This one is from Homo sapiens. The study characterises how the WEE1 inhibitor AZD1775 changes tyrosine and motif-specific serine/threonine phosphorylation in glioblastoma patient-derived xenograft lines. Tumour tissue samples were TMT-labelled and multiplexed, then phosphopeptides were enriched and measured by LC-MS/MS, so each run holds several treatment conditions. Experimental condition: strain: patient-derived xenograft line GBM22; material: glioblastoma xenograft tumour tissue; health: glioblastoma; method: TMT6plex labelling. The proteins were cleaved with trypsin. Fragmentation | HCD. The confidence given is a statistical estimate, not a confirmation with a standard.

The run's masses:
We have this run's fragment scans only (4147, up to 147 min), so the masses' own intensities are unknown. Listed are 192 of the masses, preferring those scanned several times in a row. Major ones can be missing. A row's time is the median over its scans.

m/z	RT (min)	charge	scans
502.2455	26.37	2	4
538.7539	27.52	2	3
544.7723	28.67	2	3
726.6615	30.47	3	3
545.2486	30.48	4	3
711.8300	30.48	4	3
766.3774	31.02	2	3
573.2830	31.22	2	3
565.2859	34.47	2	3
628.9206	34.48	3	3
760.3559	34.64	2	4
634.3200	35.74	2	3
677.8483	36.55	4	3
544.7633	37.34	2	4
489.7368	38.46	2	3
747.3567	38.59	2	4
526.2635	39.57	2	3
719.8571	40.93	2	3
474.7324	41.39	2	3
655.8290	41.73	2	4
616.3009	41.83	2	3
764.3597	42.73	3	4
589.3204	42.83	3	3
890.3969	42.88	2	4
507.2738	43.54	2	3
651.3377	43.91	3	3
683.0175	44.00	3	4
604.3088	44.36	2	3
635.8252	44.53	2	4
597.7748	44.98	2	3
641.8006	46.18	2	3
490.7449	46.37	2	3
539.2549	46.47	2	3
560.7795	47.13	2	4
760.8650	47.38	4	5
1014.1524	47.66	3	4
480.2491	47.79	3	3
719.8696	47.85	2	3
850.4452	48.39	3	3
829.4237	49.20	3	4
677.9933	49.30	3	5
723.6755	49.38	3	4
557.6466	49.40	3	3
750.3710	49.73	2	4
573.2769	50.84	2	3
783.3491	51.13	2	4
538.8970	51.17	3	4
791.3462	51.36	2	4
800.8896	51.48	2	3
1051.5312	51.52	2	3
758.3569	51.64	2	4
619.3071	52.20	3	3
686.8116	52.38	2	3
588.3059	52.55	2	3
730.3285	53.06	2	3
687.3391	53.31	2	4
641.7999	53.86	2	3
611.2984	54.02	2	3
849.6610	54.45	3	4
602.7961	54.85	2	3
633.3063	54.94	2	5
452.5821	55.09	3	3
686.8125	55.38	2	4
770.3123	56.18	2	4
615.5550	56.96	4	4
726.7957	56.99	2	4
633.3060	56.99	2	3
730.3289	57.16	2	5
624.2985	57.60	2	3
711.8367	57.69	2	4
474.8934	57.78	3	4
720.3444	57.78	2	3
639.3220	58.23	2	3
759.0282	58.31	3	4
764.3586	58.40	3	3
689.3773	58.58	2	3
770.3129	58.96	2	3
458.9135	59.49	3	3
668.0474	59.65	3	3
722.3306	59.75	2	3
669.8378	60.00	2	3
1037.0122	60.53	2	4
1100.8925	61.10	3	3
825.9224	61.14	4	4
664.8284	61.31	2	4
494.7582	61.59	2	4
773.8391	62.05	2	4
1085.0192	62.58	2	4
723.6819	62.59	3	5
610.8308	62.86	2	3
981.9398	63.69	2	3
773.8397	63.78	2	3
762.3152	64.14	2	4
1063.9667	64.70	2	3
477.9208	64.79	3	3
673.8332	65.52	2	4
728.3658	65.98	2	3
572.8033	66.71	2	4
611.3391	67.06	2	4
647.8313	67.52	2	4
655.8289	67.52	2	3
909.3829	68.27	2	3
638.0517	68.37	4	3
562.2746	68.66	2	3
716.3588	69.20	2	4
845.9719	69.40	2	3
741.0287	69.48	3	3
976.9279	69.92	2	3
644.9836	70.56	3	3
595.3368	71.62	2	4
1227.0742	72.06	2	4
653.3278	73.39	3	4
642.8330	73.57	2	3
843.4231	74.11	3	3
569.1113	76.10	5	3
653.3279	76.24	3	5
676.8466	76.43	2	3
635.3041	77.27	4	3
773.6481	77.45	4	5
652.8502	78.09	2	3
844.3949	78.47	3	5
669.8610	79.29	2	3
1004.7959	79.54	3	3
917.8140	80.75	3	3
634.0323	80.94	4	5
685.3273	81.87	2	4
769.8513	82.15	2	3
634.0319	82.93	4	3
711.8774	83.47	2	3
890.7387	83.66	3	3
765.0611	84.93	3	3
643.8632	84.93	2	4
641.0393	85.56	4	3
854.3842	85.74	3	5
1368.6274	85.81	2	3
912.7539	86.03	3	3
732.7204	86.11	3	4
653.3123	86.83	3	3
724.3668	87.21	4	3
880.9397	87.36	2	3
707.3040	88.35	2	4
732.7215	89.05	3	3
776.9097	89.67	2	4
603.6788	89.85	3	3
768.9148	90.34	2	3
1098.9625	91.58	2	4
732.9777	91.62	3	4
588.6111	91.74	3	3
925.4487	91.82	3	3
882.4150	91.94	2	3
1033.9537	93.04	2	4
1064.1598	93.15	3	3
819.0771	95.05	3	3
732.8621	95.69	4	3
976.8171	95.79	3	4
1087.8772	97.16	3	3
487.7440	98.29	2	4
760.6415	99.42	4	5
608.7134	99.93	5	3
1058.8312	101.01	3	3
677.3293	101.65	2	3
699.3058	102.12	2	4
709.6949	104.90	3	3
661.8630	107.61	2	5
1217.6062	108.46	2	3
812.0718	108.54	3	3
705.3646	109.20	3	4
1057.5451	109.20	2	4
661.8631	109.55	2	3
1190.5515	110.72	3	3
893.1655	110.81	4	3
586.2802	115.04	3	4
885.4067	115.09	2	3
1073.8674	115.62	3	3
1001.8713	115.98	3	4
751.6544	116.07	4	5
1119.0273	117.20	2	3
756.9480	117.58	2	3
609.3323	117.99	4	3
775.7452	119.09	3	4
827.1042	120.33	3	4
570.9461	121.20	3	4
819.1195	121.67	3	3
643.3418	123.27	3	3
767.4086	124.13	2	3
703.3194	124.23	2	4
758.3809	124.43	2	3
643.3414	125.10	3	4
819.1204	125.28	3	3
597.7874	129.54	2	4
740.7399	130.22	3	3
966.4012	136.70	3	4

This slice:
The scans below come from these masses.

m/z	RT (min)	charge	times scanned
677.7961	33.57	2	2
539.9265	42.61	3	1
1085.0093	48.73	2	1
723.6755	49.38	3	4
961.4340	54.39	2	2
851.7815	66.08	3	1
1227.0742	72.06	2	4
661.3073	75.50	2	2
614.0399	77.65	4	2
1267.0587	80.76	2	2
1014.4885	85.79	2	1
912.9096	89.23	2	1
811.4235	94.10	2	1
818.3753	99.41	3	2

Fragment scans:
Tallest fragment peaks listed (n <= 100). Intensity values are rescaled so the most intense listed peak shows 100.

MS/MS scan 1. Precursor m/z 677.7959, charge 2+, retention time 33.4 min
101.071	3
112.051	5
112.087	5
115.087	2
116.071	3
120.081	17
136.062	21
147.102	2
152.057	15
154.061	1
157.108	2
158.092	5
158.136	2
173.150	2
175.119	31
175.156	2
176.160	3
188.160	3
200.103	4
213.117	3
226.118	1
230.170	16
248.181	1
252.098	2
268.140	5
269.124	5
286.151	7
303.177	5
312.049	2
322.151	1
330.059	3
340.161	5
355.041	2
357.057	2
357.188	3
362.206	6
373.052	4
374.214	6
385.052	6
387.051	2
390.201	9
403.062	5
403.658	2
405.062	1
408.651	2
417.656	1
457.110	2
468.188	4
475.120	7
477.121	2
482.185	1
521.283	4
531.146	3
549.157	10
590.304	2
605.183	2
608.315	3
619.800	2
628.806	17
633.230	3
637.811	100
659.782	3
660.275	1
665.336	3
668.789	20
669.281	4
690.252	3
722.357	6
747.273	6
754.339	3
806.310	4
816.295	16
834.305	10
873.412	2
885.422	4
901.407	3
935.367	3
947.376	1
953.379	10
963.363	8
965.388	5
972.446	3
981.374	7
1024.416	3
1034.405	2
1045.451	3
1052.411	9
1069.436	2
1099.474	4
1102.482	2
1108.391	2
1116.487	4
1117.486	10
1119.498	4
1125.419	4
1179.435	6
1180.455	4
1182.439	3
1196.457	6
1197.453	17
First choice: (+229.16)-C(+57.02)Y(+79.97)GGSFAQR
Assignment confidence: 99%
Other candidates: -
Identified fragments:
175.119  y1
303.177  y2
374.214  y3
521.283  y4
608.315  y5
665.336  y6
722.357  y7
965.388  y8
390.201  b1
633.230  b2
690.252  b3
747.273  b4
834.305  b5
981.374  b6
1052.411  b7
157.108  y1-18
158.092  y1-17
286.151  y2-17
357.188  y3-17
590.304  y5-18
947.376  y8-18
816.295  b5-18
963.363  b6-18
1034.405  b7-18
362.206  a1
806.310  a5
953.379  a6
1024.416  a7
628.806  prec-98^2
668.789  prec-18^2
669.281  prec-17^2
101.071  immonium Q
112.087  immonium R-17
120.081  immonium F
230.170  cleaved tag

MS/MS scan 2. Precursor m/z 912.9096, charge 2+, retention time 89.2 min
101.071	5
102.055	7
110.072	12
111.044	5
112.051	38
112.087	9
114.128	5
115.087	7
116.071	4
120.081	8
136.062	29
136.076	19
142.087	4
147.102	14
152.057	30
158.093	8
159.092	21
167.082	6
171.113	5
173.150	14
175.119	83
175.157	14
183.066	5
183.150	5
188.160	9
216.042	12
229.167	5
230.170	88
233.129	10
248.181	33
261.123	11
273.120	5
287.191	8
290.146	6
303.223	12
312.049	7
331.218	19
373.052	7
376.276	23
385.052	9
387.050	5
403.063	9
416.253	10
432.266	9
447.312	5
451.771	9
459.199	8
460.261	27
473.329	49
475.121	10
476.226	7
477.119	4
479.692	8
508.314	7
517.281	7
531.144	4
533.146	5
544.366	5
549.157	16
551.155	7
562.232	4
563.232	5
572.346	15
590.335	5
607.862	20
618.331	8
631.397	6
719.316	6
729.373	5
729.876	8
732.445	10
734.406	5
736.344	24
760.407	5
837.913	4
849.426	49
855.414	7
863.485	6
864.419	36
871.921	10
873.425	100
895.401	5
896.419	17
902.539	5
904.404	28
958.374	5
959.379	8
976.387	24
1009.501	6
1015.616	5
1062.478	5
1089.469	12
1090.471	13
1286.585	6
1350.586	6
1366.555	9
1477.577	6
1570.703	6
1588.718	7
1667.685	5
First choice: (+229.16)-TEGTY(+79.97)DLPYWDR
Assignment confidence: 99%
Other candidates: -
Identified fragments:
175.119  y1
290.146  y2
476.226  y3
736.344  y5
849.426  y6
331.218  b1
460.261  b2
517.281  b3
618.331  b4
976.387  b6
1089.469  b7
158.093  y1-17
273.120  y2-17
459.199  y3-17
719.316  y5-17
1477.577  y11-17
958.374  b6-18
303.223  a1
432.266  a2
590.335  a4
562.232  int PYWD
102.055  immonium E
112.087  immonium R-17
136.076  immonium Y
159.092  immonium W
216.042  immonium Y(ph)
230.170  cleaved tag
1090.471  b7 iso1

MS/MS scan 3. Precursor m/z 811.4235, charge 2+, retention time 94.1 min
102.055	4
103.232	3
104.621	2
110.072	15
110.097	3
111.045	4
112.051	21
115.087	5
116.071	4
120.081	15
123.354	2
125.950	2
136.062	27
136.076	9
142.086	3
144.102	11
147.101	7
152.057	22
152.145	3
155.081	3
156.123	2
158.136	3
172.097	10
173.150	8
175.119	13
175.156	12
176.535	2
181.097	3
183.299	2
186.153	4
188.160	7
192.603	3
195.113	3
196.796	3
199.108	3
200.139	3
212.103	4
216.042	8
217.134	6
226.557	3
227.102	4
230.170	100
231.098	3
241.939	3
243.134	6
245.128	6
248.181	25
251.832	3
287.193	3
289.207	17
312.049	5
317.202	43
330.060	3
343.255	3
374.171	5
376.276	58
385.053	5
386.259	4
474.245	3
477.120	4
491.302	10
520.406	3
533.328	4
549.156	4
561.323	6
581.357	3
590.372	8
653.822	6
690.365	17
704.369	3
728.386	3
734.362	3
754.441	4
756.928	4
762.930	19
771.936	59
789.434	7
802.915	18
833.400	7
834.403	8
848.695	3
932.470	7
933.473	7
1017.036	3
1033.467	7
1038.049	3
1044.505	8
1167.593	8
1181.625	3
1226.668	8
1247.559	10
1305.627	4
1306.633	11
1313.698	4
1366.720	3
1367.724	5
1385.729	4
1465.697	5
First choice: (+229.16)-SPFEVY(+79.97)VDK(+229.16)
Assignment confidence: 99%
Other candidates: -
Identified fragments:
376.276  y1
491.302  y2
590.372  y3
833.400  y4
932.470  y5
1305.627  y8
317.202  b1
561.323  b3
690.365  b4
789.434  b5
289.207  a1
386.259  a2
533.328  a3
374.171  int PFE
102.055  immonium E
120.081  immonium F
136.076  immonium Y
216.042  immonium Y(ph)
230.170  cleaved tag
933.473  y5 iso1

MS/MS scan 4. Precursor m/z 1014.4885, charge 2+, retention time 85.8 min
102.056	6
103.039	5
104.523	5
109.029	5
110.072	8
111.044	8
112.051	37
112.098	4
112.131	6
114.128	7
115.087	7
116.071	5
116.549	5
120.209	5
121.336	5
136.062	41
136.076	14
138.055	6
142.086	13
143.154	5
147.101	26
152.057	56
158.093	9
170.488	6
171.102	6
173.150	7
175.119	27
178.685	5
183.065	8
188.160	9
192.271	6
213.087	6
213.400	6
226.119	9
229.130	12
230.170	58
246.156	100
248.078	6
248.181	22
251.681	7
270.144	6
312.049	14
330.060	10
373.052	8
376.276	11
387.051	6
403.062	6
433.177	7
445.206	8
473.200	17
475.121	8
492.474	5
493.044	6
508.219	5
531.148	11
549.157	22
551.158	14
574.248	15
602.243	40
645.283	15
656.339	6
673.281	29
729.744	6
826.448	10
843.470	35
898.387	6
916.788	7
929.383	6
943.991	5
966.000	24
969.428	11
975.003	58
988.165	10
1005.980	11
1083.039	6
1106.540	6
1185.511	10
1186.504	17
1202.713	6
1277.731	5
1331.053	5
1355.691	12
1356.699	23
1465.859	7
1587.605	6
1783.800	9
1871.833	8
First choice: (+229.16)-Y(+79.97)EAPQATDGLAGALDAR
Assignment confidence: 99%
Other candidates: -
Identified fragments:
175.119  y1
246.156  y2
843.470  y9
1355.691  y14
473.200  b1
602.243  b2
673.281  b3
898.387  b5
969.428  b6
1185.511  b8
158.093  y1-17
229.130  y2-17
656.339  y7-17
826.448  y9-17
445.206  a1
574.248  a2
645.283  a3
1005.980  prec-17^2
102.056  immonium E
136.076  immonium Y
230.170  cleaved tag

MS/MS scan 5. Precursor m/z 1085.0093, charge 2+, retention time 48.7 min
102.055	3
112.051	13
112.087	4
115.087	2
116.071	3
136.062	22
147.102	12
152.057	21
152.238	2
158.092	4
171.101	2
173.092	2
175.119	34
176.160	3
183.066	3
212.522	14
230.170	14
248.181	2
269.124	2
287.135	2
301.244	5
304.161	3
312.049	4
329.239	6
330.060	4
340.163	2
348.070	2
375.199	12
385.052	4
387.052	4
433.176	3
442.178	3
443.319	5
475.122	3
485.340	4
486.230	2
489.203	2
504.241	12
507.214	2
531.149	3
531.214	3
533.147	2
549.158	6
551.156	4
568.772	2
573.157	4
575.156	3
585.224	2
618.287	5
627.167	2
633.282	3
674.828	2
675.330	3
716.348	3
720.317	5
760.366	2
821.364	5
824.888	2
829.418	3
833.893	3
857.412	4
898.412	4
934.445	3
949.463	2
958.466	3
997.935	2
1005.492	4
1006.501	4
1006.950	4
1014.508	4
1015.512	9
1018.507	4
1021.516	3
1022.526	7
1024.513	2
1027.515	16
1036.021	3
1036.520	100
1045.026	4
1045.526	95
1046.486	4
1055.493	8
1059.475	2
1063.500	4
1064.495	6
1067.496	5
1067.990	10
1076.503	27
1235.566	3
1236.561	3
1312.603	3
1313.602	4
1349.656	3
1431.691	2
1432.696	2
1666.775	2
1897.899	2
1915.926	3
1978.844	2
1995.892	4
First choice: (+229.16)-VRY(+79.97)EGSYALTSEEAER
Assignment confidence: 99%
Other candidates: -
Identified fragments:
175.119  y1
304.161  y2
375.199  y3
504.241  y4
633.282  y5
720.317  y6
821.364  y7
934.445  y8
1005.492  y9
1312.603  y12
329.239  b1
485.340  b2
857.412  b4
1235.566  b8
618.287  b8^2
674.828  b9^2
158.092  y1-17
287.135  y2-17
486.230  y4-18
1431.691  b10-18
716.348  b10-18^2
301.244  a1
829.418  a4
1036.021  prec-98^2
1076.503  prec-17^2
102.055  immonium E
112.087  immonium R-17
230.170  cleaved tag
675.330  b9^2 iso1
1006.501  y9 iso1
1236.561  b8 iso1
1313.602  y12 iso1
1432.696  b10-18 iso1

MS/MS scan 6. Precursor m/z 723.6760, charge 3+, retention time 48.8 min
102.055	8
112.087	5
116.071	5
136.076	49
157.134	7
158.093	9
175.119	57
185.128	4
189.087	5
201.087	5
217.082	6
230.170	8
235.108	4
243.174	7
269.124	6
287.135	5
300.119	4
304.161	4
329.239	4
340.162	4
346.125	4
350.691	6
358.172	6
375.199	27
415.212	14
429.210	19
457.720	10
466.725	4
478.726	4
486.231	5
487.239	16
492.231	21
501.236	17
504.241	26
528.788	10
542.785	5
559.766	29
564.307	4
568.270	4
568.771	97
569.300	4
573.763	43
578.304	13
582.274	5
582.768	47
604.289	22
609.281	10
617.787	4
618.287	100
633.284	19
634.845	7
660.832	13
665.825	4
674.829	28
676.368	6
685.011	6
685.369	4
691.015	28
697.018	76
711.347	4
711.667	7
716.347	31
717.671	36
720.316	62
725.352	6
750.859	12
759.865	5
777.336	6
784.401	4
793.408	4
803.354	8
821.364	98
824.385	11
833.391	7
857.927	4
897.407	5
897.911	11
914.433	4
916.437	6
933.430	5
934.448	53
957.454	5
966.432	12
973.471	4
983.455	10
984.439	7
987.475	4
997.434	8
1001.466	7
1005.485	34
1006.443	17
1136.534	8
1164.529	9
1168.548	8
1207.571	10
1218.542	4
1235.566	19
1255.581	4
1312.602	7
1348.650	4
Same neutral mass as scan 5, in a different charge state and at about the same time. Recurring here: that scan's y3, y4, y5, y6, y7, y8, y9 and y12.
First choice: (+229.16)-VRY(+79.97)EGSYALTSEEAER
Assignment confidence: 99%
Other candidates: -
Identified fragments:
175.119  y1
304.161  y2
375.199  y3
504.241  y4
633.284  y5
720.316  y6
821.364  y7
934.448  y8
1005.485  y9
1168.548  y10
1255.581  y11
1312.602  y12
329.239  b1
243.174  b2^2
429.210  b4^2
914.433  b5
457.720  b5^2
1001.466  b6
501.236  b6^2
1164.529  b7
582.768  b7^2
1235.566  b8
618.287  b8^2
1348.650  b9
674.829  b9^2
725.352  b10^2
833.391  b12^2
897.911  b13^2
933.430  b14^2
158.093  y1-17
287.135  y2-17
358.172  y3-17
486.231  y4-18
803.354  y7-18
916.437  y8-18
987.475  y9-18
711.347  b3-17
897.407  b5-17
983.455  b6-18
984.439  b6-17
492.231  b6-18^2
573.763  b7-18^2
1218.542  b8-17
609.281  b8-18^2
665.825  b9-18^2
716.347  b10-18^2
759.865  b11-18^2
824.385  b12-18^2
973.471  a6
1136.534  a7
1207.571  a8
691.015  prec-98^3
717.671  prec-18^3
157.134  int AL-28
185.128  int AL
189.087  int TS
201.087  int EA
217.082  int SE
235.108  int YA
346.125  int SEE
102.055  immonium E
112.087  immonium R-17
136.076  immonium Y
230.170  cleaved tag

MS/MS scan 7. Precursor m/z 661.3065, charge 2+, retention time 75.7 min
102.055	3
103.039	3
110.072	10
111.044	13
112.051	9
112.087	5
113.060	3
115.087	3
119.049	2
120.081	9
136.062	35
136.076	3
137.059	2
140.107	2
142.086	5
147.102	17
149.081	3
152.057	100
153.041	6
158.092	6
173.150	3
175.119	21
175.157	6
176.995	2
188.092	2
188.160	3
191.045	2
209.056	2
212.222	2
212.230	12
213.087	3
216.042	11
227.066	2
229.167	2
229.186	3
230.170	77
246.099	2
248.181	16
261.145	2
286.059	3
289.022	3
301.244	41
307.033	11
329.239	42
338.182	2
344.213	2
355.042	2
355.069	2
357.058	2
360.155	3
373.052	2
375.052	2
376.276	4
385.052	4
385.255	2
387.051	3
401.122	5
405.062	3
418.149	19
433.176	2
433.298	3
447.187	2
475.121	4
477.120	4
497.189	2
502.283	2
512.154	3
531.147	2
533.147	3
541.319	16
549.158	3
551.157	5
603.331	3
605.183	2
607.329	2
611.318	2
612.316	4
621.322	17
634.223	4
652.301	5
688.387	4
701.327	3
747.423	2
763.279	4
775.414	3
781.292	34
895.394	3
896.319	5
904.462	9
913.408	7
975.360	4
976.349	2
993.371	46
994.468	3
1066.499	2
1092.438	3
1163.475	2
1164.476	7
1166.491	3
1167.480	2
First choice: (+229.16)-VPDFSEY(+79.97)R
Assignment confidence: 99%
Other candidates: -
Identified fragments:
175.119  y1
418.149  y2
634.223  y4
781.292  y5
896.319  y6
993.371  y7
497.189  y7^2
329.239  b1
541.319  b3
688.387  b4
775.414  b5
904.462  b6
158.092  y1-17
401.122  y2-17
763.279  y5-18
975.360  y7-18
976.349  y7-17
301.244  a1
747.423  a5
612.316  prec-98^2
652.301  prec-18^2
360.155  int PDF
447.187  int PDFS
102.055  immonium E
112.087  immonium R-17
120.081  immonium F
136.076  immonium Y
216.042  immonium Y(ph)
230.170  cleaved tag

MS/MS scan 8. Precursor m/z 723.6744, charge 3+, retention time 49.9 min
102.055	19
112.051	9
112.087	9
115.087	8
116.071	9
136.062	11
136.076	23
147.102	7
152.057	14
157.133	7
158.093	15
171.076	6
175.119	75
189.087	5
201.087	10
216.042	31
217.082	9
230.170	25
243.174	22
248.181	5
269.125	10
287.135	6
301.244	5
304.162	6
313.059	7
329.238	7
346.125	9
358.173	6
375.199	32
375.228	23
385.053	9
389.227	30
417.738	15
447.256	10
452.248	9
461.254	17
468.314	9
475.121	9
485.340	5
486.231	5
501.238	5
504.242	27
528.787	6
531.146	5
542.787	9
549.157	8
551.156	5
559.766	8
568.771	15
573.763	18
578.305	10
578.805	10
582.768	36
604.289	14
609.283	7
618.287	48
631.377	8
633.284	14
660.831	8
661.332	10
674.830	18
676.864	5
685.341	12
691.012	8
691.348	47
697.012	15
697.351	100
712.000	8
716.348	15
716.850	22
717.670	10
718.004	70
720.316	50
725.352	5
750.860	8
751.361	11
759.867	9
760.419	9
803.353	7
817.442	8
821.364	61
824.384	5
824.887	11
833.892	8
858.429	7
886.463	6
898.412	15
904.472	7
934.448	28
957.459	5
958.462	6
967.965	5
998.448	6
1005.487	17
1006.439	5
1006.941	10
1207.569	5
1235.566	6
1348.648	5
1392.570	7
The same neutral mass as scan 5, in a different charge state. A modification may sit on another residue here, which would move the fragments between the two sites. Recurring here: that scan's y2, y3, y4, y5, y6, y7, y8 and y9.
First choice: (+229.16)-VRYEGSY(+79.97)ALTSEEAER
Assignment confidence: 99%
Other candidates: -
Identified fragments:
175.119  y1
304.162  y2
375.199  y3
504.242  y4
633.284  y5
720.316  y6
821.364  y7
934.448  y8
1005.487  y9
1392.570  y12
329.238  b1
485.340  b2
243.174  b2^2
389.227  b4^2
417.738  b5^2
461.254  b6^2
582.768  b7^2
1235.566  b8
618.287  b8^2
1348.648  b9
674.830  b9^2
725.352  b10^2
158.093  y1-17
287.135  y2-17
358.173  y3-17
486.231  y4-18
803.353  y7-18
468.314  b2-17
631.377  b3-17
760.419  b4-17
817.442  b5-17
904.472  b6-17
452.248  b6-18^2
573.763  b7-18^2
609.283  b8-18^2
716.348  b10-18^2
759.867  b11-18^2
824.384  b12-18^2
301.244  a1
1207.569  a8
691.012  prec-98^3
717.670  prec-18^3
718.004  prec-17^3
171.076  int TS-18
189.087  int TS
201.087  int EA
217.082  int SE
346.125  int SEE
102.055  immonium E
112.087  immonium R-17
136.076  immonium Y
216.042  immonium Y(ph)
230.170  cleaved tag
716.850  b10-18^2 iso1

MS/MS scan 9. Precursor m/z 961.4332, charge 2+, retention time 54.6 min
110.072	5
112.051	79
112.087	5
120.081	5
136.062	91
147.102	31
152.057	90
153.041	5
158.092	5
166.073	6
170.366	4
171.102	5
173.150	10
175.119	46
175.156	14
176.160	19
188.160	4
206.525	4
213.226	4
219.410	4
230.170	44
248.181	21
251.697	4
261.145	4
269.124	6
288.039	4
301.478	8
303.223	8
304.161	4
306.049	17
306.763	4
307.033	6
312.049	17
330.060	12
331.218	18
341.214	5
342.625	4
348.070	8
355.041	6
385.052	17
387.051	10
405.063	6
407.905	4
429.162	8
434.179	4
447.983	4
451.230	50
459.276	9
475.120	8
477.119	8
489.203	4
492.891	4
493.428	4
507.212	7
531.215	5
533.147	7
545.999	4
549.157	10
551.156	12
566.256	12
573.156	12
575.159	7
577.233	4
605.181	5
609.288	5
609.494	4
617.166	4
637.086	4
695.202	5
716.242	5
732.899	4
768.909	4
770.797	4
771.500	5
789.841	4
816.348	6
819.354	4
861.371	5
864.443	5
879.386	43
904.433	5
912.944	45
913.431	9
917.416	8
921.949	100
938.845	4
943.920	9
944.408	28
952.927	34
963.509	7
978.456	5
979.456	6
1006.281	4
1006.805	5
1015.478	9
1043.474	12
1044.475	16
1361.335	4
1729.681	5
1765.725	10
First choice: (+229.16)-TQY(+79.97)NQVPSEDFER
Assignment confidence: 99%
Other candidates: -
Identified fragments:
175.119  y1
304.161  y2
451.230  y3
566.256  y4
879.386  y7
978.456  y8
331.218  b1
459.276  b2
816.348  b4
944.408  b5
1043.474  b6
158.092  y1-17
861.371  y7-18
303.223  a1
1015.478  a6
429.162  int PSED
112.087  immonium R-17
120.081  immonium F
230.170  cleaved tag
979.456  y8 iso1

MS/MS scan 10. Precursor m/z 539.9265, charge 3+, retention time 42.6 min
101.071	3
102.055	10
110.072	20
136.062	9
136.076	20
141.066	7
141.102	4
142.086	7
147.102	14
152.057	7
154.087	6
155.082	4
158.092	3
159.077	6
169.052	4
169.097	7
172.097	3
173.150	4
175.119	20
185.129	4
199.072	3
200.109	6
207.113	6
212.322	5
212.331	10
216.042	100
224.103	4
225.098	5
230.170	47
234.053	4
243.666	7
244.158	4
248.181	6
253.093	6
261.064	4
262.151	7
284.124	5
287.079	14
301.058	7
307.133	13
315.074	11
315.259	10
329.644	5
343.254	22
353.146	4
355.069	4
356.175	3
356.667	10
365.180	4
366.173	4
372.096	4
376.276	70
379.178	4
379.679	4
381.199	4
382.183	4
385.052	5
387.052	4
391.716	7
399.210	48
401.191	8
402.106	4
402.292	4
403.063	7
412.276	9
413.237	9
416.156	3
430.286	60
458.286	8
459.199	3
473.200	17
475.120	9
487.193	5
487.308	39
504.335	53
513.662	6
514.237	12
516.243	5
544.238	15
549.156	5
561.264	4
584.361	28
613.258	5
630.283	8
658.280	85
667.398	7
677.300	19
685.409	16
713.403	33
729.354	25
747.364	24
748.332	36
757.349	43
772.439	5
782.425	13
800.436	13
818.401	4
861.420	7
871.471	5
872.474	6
First choice: (+229.16)-Y(+79.97)ANVIAYDHSR
Assignment confidence: 99%
Other candidates: -
Identified fragments:
175.119  y1
262.151  y2
399.210  y3
200.109  y3^2
514.237  y4
677.300  y5
748.332  y6
861.420  y7
473.200  b1
544.238  b2
658.280  b3
757.349  b4
158.092  y1-17
381.199  y3-18
382.183  y3-17
516.243  a2
630.283  a3
729.354  a4
416.156  int YDH
487.193  int AYDH
110.072  immonium H
136.076  immonium Y
216.042  immonium Y(ph)
230.170  cleaved tag

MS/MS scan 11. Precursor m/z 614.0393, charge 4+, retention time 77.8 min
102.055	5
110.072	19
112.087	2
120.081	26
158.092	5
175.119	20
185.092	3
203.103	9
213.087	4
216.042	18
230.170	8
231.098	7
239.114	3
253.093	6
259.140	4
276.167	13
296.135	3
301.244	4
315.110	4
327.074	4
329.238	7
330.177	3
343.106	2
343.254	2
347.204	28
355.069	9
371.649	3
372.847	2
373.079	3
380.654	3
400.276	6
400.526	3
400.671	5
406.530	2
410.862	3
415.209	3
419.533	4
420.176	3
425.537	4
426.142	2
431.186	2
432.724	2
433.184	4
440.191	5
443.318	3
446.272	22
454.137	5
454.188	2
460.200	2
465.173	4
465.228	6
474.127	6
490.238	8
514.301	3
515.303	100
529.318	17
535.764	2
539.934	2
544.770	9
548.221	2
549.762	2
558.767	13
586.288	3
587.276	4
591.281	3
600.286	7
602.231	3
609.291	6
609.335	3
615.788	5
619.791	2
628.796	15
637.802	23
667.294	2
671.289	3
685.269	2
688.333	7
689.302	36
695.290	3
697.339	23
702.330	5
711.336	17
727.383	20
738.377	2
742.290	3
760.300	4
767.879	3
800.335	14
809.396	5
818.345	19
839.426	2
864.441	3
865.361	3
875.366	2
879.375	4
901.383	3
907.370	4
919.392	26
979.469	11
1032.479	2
First choice: (+229.16)-VADPDHDHTGFLTEY(+79.97)VATR
Assignment confidence: 98%
Other candidates: -
Identified fragments:
175.119  y1
276.167  y2
347.204  y3
446.272  y4
689.302  y5
818.345  y6
919.392  y7
460.200  y7^2
1032.479  y8
329.238  b1
400.276  b2
515.303  b3
727.383  b5
864.441  b6
432.724  b6^2
979.469  b7
490.238  b7^2
558.767  b8^2
372.847  b8^3
609.291  b9^2
406.530  b9^3
637.802  b10^2
425.537  b10^3
711.336  b11^2
767.879  b12^2
158.092  y1-17
259.140  y2-17
330.177  y3-17
671.289  y5-18
800.335  y6-18
400.671  y6-18^2
901.383  y7-18
549.762  b8-18^2
600.286  b9-18^2
628.796  b10-18^2
702.330  b11-18^2
809.396  b13-18^2
301.244  a1
185.092  int DP-28
203.103  int TE-28
213.087  int DP
231.098  int TE
239.114  int HT
253.093  int DH
296.135  int HTG
315.110  int Y(+79.97)V-28
343.106  int Y(+79.97)V
355.069  int EY(+79.97)-18
373.079  int EY(+79.97)
465.173  int DPDH
474.127  int TEY(+79.97)
602.231  int PDHDH
102.055  immonium E
110.072  immonium H
112.087  immonium R-17
120.081  immonium F
216.042  immonium Y(ph)
230.170  cleaved tag

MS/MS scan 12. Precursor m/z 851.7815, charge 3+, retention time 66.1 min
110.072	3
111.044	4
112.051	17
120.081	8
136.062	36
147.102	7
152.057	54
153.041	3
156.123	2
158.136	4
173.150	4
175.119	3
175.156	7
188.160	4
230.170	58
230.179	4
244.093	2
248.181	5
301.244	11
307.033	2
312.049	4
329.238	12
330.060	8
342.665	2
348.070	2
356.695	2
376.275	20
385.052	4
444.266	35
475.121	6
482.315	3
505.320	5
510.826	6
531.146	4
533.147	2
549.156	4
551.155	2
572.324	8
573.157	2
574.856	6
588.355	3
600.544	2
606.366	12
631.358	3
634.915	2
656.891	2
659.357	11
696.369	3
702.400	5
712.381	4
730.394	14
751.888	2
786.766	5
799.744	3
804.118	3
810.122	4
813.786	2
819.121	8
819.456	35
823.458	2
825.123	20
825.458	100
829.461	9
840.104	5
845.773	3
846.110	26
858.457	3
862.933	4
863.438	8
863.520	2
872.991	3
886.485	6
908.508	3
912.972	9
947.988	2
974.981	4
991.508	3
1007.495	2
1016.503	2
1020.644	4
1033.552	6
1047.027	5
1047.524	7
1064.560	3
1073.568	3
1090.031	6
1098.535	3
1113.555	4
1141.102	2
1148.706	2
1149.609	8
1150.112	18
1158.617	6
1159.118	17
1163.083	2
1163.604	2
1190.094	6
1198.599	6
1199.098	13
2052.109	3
First choice: (+229.16)-VDQSAVGFEY(+79.97)QGK(+229.16)TEK(+229.16)
Assignment confidence: 99%
Other candidates: -
Identified fragments:
376.275  y1
505.320  y2
606.366  y3
482.315  y4^2
1020.644  y5
510.826  y5^2
1148.706  y6
574.856  y6^2
696.369  y7^2
862.933  y10^2
947.988  y12^2
991.508  y13^2
329.238  b1
444.266  b2
572.324  b3
659.357  b4
730.394  b5
829.461  b6
886.485  b7
1033.552  b8
588.355  y3-18
751.888  y8-18^2
1047.027  y14-17^2
712.381  b5-18
1016.503  b14-17^2
301.244  a1
631.358  a4
702.400  a5
819.121  prec-98^3
845.773  prec-18^3
846.110  prec-17^3
120.081  immonium F
230.170  cleaved tag
863.438  y10^2 iso1
1047.524  y14-17^2 iso1

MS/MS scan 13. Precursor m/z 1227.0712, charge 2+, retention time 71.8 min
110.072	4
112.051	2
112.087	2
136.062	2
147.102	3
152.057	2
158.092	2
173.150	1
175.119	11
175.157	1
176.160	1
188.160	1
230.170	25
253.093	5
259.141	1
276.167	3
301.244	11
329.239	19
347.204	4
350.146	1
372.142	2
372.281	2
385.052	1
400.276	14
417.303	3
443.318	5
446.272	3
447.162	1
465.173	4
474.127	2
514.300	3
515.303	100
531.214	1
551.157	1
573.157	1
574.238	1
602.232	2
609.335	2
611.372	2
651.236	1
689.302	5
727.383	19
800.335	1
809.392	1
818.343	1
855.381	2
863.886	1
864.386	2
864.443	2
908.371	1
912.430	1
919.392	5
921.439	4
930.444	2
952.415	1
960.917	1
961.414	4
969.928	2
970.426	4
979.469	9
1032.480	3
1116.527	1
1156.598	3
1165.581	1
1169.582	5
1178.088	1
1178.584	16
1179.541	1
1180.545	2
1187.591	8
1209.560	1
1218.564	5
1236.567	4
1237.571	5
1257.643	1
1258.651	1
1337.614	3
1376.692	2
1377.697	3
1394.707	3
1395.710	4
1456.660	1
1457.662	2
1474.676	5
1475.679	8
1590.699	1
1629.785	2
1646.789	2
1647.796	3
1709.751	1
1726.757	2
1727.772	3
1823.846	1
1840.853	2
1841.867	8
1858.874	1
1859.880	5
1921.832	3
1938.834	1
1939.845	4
The same neutral mass as scan 11, in a different charge state, but 6 min earlier. The peaks in common include that scan's y1, y2, y3, y4, y5, y6, y7 and y8.
First choice: (+229.16)-VADPDHDHTGFLTEY(+79.97)VATR
Assignment confidence: 99%
Other candidates: -
Identified fragments:
175.119  y1
276.167  y2
347.204  y3
446.272  y4
689.302  y5
818.343  y6
919.392  y7
1032.480  y8
1179.541  y9
1236.567  y10
1337.614  y11
1474.676  y12
1726.757  y14
863.886  y14^2
1938.834  y16
969.928  y16^2
329.239  b1
400.276  b2
515.303  b3
727.383  b5
864.443  b6
979.469  b7
1116.527  b8
158.092  y1-17
259.141  y2-17
800.335  y6-18
1456.660  y12-18
960.917  y16-18^2
961.414  y16-17^2
809.392  b13-18^2
301.244  a1
372.281  a2
1178.088  prec-98^2
1218.564  prec-17^2
253.093  int DH
350.146  int PDH
465.173  int DPDH
474.127  int TEY(+79.97)
602.232  int PDHDH
110.072  immonium H
112.087  immonium R-17
230.170  cleaved tag
864.386  y14^2 iso1
970.426  y16^2 iso1
1180.545  y9 iso1
1237.571  y10 iso1
1457.662  y12-18 iso1
1475.679  y12 iso1

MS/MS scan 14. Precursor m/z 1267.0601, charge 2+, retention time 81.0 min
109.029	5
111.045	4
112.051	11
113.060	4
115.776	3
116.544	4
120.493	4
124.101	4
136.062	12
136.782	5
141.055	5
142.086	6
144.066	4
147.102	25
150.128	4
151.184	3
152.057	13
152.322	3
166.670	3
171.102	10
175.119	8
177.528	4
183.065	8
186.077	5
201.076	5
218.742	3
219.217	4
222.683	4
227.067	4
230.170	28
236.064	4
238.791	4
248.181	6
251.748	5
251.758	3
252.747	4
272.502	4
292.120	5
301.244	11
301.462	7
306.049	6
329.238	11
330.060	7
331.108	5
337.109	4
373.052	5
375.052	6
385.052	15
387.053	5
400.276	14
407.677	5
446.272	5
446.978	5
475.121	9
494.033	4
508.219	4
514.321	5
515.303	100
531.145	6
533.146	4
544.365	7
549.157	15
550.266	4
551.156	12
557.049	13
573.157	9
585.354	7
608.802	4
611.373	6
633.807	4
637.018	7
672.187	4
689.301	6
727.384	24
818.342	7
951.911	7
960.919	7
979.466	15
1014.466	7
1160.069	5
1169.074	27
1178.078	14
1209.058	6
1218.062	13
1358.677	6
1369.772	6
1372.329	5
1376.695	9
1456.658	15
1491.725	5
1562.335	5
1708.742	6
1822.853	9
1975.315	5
Against scan 11, this peptide measures about 79.98 Da heavier. The peaks in common include that scan's b2, b3, b5, b7, y1, y4, y5 and y6.
First choice: (+229.16)-VADPDHDHTGFLT(+79.97)EY(+79.97)VATR
Assignment confidence: 85%
Other candidates: (+229.16)-VADPDHDHT(+79.97)GFLTEY(+79.97)VATR (15%)
Identified fragments, taking the likeliest candidate:
175.119  y1
446.272  y4
689.301  y5
818.342  y6
329.238  b1
400.276  b2
515.303  b3
727.384  b5
979.466  b7
1014.466  y8-98
1456.658  y12-98
1708.742  y14-98
960.919  y16-98^2
301.244  a1
1218.062  prec-98^2
230.170  cleaved tag

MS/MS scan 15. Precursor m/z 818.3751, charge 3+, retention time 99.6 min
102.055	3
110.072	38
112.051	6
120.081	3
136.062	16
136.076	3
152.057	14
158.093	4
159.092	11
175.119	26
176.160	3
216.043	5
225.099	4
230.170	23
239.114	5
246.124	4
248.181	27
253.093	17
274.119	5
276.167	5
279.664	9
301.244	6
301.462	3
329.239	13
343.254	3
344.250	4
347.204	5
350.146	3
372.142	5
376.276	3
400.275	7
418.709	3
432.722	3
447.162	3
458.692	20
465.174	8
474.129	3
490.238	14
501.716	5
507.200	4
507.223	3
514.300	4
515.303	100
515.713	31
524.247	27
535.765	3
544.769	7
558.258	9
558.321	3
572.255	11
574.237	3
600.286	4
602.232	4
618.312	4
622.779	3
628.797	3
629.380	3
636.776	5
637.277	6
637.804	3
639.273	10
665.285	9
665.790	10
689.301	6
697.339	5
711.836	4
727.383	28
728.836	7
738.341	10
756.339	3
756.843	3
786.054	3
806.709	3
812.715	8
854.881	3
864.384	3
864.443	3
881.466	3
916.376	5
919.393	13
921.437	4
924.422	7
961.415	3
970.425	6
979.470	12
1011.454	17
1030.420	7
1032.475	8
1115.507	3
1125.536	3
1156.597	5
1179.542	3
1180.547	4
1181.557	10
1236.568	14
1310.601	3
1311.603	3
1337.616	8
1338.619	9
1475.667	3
First choice: (+229.16)-RGDY(+79.97)DNLEGLSWVDYGER
Assignment confidence: 99%
Other candidates: -
Identified fragments:
175.119  y1
524.247  y4
639.273  y5
738.341  y6
924.422  y7
1011.454  y8
1181.557  y10
1310.601  y11
558.321  b3
279.664  b3^2
916.376  b5
458.692  b5^2
1030.420  b6
515.713  b6^2
572.255  b7^2
636.776  b8^2
665.285  b9^2
158.093  y1-17
507.223  y4-17
507.200  b6-17^2
756.339  b11-18^2
102.055  immonium E
136.076  immonium Y
159.092  immonium W
216.043  immonium Y(ph)
230.170  cleaved tag
637.277  b8^2 iso1
665.790  b9^2 iso1
756.843  b11-18^2 iso1
1311.603  y11 iso1

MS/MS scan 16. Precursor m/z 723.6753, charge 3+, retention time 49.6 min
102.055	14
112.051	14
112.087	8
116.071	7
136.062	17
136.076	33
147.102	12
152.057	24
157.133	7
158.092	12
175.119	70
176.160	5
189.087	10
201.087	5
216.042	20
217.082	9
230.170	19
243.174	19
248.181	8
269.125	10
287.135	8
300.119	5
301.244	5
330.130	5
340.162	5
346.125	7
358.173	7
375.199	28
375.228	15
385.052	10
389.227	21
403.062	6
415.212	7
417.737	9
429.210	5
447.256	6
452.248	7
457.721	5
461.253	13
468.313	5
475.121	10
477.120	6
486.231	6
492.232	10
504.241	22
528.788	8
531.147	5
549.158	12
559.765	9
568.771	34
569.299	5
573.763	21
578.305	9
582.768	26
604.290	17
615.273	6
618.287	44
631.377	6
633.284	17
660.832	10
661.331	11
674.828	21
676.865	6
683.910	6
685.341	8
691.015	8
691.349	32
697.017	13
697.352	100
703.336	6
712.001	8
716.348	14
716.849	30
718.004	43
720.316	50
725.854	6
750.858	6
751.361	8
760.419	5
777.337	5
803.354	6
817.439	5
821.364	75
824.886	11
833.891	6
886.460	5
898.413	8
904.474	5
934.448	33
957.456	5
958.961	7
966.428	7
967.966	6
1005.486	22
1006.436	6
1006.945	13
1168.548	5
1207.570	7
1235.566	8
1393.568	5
The same neutral mass as scan 5, at another charge. A modification may sit on another residue here, which would move the fragments between the two sites. Recurring here: scan 5's y1, y3, y4, y5, y6, y7, y8 and y9.
First choice: (+229.16)-VRYEGS(+79.97)YALTSEEAER
Assignment confidence: 65%
Other candidates: (+229.16)-VRYEGSY(+79.97)ALTSEEAER (35%)
Identified fragments, taking the likeliest candidate:
175.119  y1
375.199  y3
504.241  y4
633.284  y5
720.316  y6
821.364  y7
934.448  y8
1005.486  y9
1168.548  y10
243.174  b2^2
389.227  b4^2
417.737  b5^2
582.768  b7^2
1235.566  b8
618.287  b8^2
674.828  b9^2
158.092  y1-17
287.135  y2-17
358.173  y3-17
486.231  y4-18
615.273  y5-18
803.354  y7-18
468.313  b2-17
631.377  b3-17
760.419  b4-17
817.439  b5-17
452.248  b6-98^2
492.232  b6-18^2
573.763  b7-18^2
569.299  b8-98^2
716.348  b10-18^2
301.244  a1
1207.570  a8
691.015  prec-98^3
718.004  prec-17^3
189.087  int TS
201.087  int EA
217.082  int SE
330.130  int EEA
346.125  int SEE
102.055  immonium E
112.087  immonium R-17
136.076  immonium Y
230.170  cleaved tag

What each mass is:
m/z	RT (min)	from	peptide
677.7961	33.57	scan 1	(+229.16)-C(+57.02)Y(+79.97)GGSFAQR
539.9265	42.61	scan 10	(+229.16)-Y(+79.97)ANVIAYDHSR
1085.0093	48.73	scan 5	(+229.16)-VRY(+79.97)EGSYALTSEEAER
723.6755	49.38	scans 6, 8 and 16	(+229.16)-VRY(+79.97)EGSYALTSEEAER
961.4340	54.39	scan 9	(+229.16)-TQY(+79.97)NQVPSEDFER
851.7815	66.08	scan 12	(+229.16)-VDQSAVGFEY(+79.97)QGK(+229.16)TEK(+229.16)
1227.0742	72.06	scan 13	(+229.16)-VADPDHDHTGFLTEY(+79.97)VATR
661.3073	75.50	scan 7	(+229.16)-VPDFSEY(+79.97)R
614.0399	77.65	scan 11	(+229.16)-VADPDHDHTGFLTEY(+79.97)VATR
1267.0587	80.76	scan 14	(+229.16)-VADPDHDHTGFLT(+79.97)EY(+79.97)VATR (site uncertain)
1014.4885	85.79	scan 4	(+229.16)-Y(+79.97)EAPQATDGLAGALDAR
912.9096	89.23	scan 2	(+229.16)-TEGTY(+79.97)DLPYWDR
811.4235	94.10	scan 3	(+229.16)-SPFEVY(+79.97)VDK(+229.16)
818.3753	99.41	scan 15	(+229.16)-RGDY(+79.97)DNLEGLSWVDYGER